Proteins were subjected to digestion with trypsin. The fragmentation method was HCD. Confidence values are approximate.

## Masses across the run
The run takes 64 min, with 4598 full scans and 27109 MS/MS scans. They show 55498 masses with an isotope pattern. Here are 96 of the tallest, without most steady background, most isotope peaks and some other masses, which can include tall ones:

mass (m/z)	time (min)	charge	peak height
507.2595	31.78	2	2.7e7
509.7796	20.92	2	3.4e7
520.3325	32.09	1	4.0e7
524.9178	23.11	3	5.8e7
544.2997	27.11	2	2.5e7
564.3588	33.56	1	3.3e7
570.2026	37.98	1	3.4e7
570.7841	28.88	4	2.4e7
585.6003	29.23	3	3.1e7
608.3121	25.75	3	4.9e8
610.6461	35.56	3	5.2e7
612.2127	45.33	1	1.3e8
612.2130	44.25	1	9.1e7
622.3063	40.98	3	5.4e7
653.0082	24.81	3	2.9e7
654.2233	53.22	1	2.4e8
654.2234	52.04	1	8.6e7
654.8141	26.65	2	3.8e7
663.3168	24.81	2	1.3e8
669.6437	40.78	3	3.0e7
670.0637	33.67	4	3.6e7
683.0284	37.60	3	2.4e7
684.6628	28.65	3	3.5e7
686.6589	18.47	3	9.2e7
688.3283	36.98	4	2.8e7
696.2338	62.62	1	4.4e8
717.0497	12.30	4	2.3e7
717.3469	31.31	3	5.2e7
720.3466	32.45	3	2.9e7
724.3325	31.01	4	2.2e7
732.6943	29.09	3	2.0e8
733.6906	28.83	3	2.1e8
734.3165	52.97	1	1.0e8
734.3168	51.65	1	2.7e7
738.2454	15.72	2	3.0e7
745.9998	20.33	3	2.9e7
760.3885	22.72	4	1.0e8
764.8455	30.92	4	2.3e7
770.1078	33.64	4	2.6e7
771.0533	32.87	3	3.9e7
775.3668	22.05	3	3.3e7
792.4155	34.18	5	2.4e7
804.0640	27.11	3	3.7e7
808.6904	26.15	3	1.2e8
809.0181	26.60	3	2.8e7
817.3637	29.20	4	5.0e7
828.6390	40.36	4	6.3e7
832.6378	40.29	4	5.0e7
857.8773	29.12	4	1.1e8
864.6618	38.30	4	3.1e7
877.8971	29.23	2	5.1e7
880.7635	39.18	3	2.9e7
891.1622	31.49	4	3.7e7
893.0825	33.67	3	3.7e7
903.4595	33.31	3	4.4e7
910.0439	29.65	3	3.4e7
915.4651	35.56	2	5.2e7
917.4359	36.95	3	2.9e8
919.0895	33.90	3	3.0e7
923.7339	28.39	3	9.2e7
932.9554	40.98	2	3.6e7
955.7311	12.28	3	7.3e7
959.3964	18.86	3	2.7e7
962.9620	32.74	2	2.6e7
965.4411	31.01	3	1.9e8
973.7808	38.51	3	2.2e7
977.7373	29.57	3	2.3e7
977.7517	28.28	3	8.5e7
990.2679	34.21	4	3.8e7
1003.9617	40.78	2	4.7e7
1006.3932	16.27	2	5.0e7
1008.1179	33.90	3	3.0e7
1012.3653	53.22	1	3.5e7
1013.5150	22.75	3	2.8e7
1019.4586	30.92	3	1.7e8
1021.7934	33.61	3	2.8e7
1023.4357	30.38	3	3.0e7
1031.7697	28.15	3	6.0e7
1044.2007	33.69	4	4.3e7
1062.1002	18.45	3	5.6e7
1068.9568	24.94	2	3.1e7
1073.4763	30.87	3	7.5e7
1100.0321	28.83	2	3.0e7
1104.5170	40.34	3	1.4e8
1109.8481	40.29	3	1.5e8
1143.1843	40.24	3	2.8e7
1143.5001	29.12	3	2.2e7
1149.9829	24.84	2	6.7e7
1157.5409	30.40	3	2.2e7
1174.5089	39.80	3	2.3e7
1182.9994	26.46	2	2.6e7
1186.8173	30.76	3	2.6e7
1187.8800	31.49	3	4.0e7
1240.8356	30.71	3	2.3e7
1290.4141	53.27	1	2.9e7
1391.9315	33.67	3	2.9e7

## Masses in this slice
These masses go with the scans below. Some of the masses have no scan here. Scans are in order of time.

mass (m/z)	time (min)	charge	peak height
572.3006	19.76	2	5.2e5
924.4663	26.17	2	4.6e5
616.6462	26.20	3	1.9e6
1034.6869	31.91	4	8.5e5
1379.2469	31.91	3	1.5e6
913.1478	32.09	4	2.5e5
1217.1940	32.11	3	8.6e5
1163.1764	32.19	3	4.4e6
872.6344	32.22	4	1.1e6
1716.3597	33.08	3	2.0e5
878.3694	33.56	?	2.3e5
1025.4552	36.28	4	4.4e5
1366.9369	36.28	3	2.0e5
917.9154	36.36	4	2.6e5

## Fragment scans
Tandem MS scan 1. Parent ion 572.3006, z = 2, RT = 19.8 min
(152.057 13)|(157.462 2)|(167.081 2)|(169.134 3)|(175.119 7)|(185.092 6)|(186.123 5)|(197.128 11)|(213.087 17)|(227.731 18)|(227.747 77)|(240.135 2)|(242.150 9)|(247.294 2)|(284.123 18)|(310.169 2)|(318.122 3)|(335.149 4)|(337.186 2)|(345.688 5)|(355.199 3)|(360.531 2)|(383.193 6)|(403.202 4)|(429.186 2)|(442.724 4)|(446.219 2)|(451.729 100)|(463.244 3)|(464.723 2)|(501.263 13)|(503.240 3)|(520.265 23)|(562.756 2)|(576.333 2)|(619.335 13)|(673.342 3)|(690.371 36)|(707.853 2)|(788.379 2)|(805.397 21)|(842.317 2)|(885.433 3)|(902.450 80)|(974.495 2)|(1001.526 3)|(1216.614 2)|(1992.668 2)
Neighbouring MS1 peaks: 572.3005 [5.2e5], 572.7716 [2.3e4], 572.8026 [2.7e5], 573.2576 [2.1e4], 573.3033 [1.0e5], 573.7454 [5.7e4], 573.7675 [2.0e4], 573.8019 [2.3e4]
Peptide matches:
* AAVPDAVGKC(cam)R: 99%
Peak identities: 169.134 int. VP-28 | 175.119 y1 | 185.092 int. PD-28 | 186.123 int. GK | 197.128 int. VP | 213.087 int. PD | 242.150 b3 | 284.123 int. PDA | 310.169 y5^2+ | 318.122 y2-17 | 335.149 y2 | 345.688 y6^2+ | 383.193 int. AVPD | 403.202 y7^2+ | 442.724 y8-18^2+ | 446.219 y3-17 | 451.729 y8^2+ | 463.244 y3 | 501.263 y9^2+ | 503.240 y4-17 | 520.265 y4 | 619.335 y5 | 673.342 y6-17 | 690.371 y6 | 805.397 y7 | 902.450 y8 | 1001.526 y9

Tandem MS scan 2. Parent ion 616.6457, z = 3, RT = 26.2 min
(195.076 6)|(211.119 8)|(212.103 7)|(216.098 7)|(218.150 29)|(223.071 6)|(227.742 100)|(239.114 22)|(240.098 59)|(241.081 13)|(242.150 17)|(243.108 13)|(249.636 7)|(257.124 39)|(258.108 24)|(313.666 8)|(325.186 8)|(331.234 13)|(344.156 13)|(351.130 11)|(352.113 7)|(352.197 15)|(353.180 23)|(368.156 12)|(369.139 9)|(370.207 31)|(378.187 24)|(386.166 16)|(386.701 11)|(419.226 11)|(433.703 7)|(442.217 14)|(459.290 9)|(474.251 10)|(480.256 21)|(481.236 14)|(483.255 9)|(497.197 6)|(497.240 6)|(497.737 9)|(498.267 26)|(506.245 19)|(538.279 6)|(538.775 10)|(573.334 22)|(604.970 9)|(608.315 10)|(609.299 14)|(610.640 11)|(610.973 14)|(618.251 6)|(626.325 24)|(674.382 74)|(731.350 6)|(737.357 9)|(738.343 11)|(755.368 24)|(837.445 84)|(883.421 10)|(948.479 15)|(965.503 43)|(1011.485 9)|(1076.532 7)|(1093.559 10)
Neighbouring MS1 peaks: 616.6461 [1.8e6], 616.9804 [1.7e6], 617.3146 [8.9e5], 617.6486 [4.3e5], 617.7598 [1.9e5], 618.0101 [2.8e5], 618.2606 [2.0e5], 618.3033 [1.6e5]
Peptide matches:
* QQLQQEQQYTNQLAK: 99%
Peak identities: 216.098 int. TN | 218.150 y2 | 239.114 b2-18 | 240.098 b2-17 | 242.150 int. QL | 243.108 int. NQ | 257.124 b2 | 258.108 int. QE | 331.234 y3 | 344.156 int. TNQ | 352.197 b3-18 | 353.180 b3-17 | 368.156 int. QQE-18 | 370.207 b3 | 386.166 int. QQE | 419.226 y7^2+ | 459.290 y4 | 474.251 y8-18^2+ | 480.256 b4-18 | 481.236 b4-17 | 483.255 y8^2+ | 498.267 b4 | 538.279 y9-18^2+ | 538.775 y9-17^2+ | 573.334 y5 | 608.315 b5-18 | 609.299 b5-17 | 610.640 prec-18^3+ | 610.973 prec-17^3+ | 626.325 b5 | 674.382 y6 | 731.350 y12-17^2+ | 737.357 b6-18 | 738.343 b6-17 | 755.368 b6 | 837.445 y7 | 883.421 b7 | 948.479 y8-17 | 965.503 y8 | 1011.485 b8 | 1076.532 y9-17 | 1093.559 y9

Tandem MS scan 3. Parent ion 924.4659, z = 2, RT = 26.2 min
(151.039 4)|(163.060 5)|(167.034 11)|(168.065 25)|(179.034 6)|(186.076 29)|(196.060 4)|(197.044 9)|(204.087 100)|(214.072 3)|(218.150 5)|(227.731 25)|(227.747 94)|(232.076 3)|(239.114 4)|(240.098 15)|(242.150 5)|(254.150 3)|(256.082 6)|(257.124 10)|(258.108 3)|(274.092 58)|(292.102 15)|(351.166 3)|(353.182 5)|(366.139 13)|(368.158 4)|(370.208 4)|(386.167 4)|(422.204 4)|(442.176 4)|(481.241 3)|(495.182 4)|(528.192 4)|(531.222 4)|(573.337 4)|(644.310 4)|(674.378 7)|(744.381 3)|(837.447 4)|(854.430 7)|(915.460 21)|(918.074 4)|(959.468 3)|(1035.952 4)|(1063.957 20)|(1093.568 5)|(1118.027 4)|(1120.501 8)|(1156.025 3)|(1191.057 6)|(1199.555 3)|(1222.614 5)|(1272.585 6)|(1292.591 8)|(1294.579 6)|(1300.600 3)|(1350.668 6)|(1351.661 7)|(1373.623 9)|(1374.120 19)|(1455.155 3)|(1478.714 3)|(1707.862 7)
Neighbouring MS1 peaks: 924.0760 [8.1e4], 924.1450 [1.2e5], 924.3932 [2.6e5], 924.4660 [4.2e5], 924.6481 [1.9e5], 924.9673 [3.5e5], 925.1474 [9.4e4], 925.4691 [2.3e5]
Same neutral mass as scan 2, at another charge and at about the same time. The peaks in common include that scan's b2, b3, y2, y5, y6, y7 and y9.
Peptide matches:
* QQLQQEQQYTNQLAK: 90%
Peak identities: 218.150 y2 | 239.114 b2-18 | 240.098 b2-17 | 257.124 b2 | 353.182 b3-17 | 370.208 b3 | 481.241 b4-17 | 573.337 y5 | 674.378 y6 | 837.447 y7 | 915.460 prec-18^2+ | 1093.568 y9 | 1222.614 y10 | 1350.668 y11 | 1351.661 y11 iso1 | 1478.714 y12

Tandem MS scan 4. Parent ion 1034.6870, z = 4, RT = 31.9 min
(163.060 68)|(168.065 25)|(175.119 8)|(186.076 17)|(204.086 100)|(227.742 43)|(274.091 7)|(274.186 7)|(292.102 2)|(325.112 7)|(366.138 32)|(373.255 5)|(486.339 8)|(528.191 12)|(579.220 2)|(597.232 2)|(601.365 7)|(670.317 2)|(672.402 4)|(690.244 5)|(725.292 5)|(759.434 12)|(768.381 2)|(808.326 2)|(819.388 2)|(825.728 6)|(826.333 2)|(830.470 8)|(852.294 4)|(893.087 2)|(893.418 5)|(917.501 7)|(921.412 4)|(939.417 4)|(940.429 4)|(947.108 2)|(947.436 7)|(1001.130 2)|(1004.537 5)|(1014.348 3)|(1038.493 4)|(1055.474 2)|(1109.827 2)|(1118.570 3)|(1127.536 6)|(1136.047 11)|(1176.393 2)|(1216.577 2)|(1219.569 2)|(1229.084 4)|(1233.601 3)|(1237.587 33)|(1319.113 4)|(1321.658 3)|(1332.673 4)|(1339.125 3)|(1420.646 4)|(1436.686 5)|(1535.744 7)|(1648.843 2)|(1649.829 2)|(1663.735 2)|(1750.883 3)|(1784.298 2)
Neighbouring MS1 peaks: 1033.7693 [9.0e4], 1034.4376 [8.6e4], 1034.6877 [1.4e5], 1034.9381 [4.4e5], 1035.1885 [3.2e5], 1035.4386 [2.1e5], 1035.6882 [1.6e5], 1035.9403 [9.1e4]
Peptide matches:
* YTC(cam)TAQTIVDNSSASADLVVR plus an N-glycan near 1865 Da; its composition is open: 90%
Peak identities: 168.065 HexNAc-2H2O | 175.119 y1 | 186.076 HexNAc-H2O | 204.086 HexNAc | 274.186 y2 | 366.138 HexHexNAc | 373.255 y3 | 486.339 y4 | 528.191 Hex2HexNAc | 579.220 b5-18 | 597.232 b5 | 601.365 y5 | 672.402 y6 | 725.292 b6 | 759.434 y7 | 808.326 b7-18 | 826.333 b7 | 830.470 y8 | 893.087 Y2^3+ | 893.418 Y2^3+ iso1 | 917.501 y9 | 921.412 b8-18 | 939.417 b8 | 947.108 Y3^3+ | 1001.130 Y4^3+ | 1004.537 y10 | 1038.493 b9 | 1118.570 y11 | 1136.047 Y0^2+ | 1216.577 y12-17 | 1233.601 y12 | 1237.587 Y1^2+ | 1332.673 y13 | 1339.125 Y2^2+

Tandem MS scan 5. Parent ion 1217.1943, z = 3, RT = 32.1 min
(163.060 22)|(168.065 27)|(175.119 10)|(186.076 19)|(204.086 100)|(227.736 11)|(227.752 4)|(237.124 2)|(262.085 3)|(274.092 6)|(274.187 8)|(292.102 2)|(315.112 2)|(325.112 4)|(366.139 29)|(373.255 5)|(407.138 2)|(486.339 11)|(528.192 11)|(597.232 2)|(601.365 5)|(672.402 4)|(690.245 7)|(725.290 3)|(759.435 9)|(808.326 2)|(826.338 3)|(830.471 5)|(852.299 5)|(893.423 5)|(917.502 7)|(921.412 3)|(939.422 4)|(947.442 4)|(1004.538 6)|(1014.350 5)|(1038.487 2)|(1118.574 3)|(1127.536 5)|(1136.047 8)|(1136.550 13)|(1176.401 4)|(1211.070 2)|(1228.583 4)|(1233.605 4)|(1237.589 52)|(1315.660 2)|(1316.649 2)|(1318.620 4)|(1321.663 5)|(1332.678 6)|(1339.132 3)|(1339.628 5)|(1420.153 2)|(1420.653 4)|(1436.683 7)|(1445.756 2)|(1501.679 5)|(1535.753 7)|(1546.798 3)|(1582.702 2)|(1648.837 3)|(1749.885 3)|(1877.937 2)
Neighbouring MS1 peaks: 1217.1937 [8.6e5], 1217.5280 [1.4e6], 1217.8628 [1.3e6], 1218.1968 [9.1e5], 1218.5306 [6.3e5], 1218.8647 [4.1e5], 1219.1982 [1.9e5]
Peptide matches:
* YTC(cam)TAQTIVDNSSASADLVVR carrying about 1378 Da of N-glycan of unsettled composition: 90%
Peak identities: 168.065 HexNAc-2H2O | 175.119 y1 | 186.076 HexNAc-H2O | 204.086 HexNAc | 237.124 a2 | 262.085 int. TC(cam) | 274.187 y2 | 366.139 HexHexNAc | 373.255 y3 | 407.138 b3-18 | 486.339 y4 | 528.192 Hex2HexNAc | 597.232 b5 | 601.365 y5 | 672.402 y6 | 725.290 b6 | 759.435 y7 | 808.326 b7-18 | 826.338 b7 | 830.471 y8 | 917.502 y9 | 921.412 b8-18 | 939.422 b8 | 1004.538 y10 | 1038.487 b9 | 1118.574 y11 | 1136.047 Y0^2+ | 1136.550 Y0^2+ iso1 | 1233.605 y12 | 1237.589 Y1^2+ | 1332.678 y13 | 1339.132 Y2^2+ | 1339.628 Y2^2+ iso1 | 1420.153 Y3^2+ | 1420.653 Y3^2+ iso1 | 1445.756 y14 | 1546.798 y15

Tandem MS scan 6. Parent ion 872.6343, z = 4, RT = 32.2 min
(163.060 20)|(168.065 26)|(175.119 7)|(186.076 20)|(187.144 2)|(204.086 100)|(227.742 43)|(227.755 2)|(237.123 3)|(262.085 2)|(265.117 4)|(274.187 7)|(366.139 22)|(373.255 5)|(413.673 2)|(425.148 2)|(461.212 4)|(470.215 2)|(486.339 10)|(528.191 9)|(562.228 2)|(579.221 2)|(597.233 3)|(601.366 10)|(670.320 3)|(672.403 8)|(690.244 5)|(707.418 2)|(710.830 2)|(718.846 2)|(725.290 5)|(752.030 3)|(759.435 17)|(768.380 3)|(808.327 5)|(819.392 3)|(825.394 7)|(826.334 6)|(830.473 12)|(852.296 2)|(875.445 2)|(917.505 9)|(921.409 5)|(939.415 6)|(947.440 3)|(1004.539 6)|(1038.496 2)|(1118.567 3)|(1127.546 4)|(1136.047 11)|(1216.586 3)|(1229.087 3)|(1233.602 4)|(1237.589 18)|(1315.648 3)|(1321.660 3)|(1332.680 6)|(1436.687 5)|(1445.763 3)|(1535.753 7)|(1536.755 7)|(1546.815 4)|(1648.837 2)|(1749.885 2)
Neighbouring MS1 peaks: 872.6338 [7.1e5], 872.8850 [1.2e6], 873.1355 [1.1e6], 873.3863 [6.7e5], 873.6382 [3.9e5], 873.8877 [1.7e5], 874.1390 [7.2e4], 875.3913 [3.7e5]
Peptide matches:
* YTC(cam)TAQTIVDN(HexNAc2Hex5)SSASADLVVR: 90%
Peak identities: 168.065 HexNAc-2H2O | 175.119 y1 | 186.076 HexNAc-H2O | 204.086 HexNAc | 237.123 a2 | 262.085 int. TC(cam) | 265.117 b2 | 274.187 y2 | 366.139 HexHexNAc | 373.255 y3 | 425.148 b3 | 486.339 y4 | 528.191 Hex2HexNAc | 579.221 b5-18 | 597.233 b5 | 601.366 y5 | 672.403 y6 | 725.290 b6 | 759.435 y7 | 808.327 b7-18 | 825.394 Y1^3+ | 826.334 b7 | 830.473 y8 | 917.505 y9 | 921.409 b8-18 | 939.415 b8 | 1004.539 y10 | 1038.496 b9 | 1118.567 y11 | 1136.047 Y0^2+ | 1216.586 y12-17 | 1233.602 y12 | 1237.589 Y1^2+ | 1315.648 y13-17 | 1332.680 y13 | 1445.763 y14 | 1546.815 y15

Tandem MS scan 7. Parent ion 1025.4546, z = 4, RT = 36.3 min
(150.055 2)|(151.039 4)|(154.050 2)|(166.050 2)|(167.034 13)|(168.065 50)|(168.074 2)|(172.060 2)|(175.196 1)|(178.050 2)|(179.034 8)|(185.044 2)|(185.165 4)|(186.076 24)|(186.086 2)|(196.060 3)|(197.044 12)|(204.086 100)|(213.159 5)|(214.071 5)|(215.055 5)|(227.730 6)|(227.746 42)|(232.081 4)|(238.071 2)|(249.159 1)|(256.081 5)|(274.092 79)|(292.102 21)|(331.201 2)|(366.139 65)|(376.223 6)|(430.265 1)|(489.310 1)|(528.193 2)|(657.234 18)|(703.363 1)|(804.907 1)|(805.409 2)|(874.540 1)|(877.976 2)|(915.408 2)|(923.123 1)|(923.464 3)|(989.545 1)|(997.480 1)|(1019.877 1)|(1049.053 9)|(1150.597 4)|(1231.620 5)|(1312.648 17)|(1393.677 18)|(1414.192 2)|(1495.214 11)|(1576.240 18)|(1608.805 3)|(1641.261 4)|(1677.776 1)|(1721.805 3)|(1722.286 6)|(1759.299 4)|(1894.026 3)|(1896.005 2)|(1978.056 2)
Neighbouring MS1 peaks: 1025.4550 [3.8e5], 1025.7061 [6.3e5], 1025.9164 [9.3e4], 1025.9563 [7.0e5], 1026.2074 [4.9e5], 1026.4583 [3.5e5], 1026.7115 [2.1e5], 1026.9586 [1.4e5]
Peptide matches:
* VLYLPAYN(HexNAc4Hex5NeuAc2)C(cam)TLRPVSK: 90%
Peak identities: 168.065 HexNAc-2H2O | 185.165 a2 | 186.076 HexNAc-H2O | 204.086 HexNAc | 213.159 b2 | 274.092 NeuAc-H2O | 292.102 NeuAc | 366.139 HexHexNAc | 376.223 b3 | 430.265 y4 | 489.310 b4 | 528.193 Hex2HexNAc | 657.234 HexHexNAcNeuAc | 703.363 y12^2+ | 1049.053 Y1^2+ | 1150.597 Y2^2+ | 1231.620 Y3^2+ | 1312.648 Y4^2+ | 1393.677 Y5^2+ | 1894.026 Y0

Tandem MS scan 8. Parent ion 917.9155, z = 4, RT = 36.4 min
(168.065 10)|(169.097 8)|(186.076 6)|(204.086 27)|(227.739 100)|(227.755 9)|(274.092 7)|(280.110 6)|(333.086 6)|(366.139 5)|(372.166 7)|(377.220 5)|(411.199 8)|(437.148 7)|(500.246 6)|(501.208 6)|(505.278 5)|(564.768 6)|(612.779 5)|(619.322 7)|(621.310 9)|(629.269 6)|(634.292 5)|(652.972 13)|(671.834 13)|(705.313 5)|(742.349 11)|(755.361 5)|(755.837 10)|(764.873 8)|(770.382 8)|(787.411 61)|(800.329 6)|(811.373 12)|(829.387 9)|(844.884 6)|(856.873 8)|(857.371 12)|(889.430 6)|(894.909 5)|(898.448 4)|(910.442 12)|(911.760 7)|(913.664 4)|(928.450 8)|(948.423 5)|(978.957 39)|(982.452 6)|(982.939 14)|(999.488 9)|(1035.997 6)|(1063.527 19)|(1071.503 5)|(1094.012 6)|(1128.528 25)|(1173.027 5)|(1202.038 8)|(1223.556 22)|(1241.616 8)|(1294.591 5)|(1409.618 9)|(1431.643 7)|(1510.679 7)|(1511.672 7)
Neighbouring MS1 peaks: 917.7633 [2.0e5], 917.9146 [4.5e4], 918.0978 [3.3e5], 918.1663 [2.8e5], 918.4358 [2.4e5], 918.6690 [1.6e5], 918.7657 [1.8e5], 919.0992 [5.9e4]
Peptide matches:
* SSC(cam)HSLYLYGVGC(cam)DLPASGNVTQMSVDHEESLR: 90%
Peak identities: 634.292 b11^2+ | 652.972 y18^3+ | 770.382 y6 | 800.329 b14^2+ | 856.873 b15^2+ | 857.371 b15^2+ iso1 | 894.909 y16^2+ | 913.664 prec-17^4+ | 948.423 b8 | 978.957 y18^2+ | 1071.503 y9 | 1173.027 y21^2+ | 1223.556 prec^3+ | 1431.643 y12

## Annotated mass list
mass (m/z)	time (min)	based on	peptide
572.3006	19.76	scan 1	AAVPDAVGKC(cam)R
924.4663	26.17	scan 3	QQLQQEQQYTNQLAK
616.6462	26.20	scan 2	QQLQQEQQYTNQLAK
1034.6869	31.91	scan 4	YTC(cam)TAQTIVDNSSASADLVVR, glycosylated (about 1865 Da of glycan, composition uncertain)
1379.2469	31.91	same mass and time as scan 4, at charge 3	YTC(cam)TAQTIVDNSSASADLVVR, glycosylated (about 1865 Da of glycan, composition uncertain)
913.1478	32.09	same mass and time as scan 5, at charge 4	YTC(cam)TAQTIVDNSSASADLVVR carrying about 1378 Da of N-glycan of unsettled composition
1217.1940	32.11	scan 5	YTC(cam)TAQTIVDNSSASADLVVR, glycosylated (about 1378 Da of glycan, composition uncertain)
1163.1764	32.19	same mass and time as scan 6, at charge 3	YTC(cam)TAQTIVDN(HexNAc2Hex5)SSASADLVVR
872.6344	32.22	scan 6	YTC(cam)TAQTIVDN(HexNAc2Hex5)SSASADLVVR
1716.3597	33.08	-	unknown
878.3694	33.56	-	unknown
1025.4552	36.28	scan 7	VLYLPAYN(HexNAc4Hex5NeuAc2)C(cam)TLRPVSK
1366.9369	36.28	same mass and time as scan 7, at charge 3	VLYLPAYN(HexNAc4Hex5NeuAc2)C(cam)TLRPVSK
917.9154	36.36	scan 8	SSC(cam)HSLYLYGVGC(cam)DLPASGNVTQMSVDHEESLR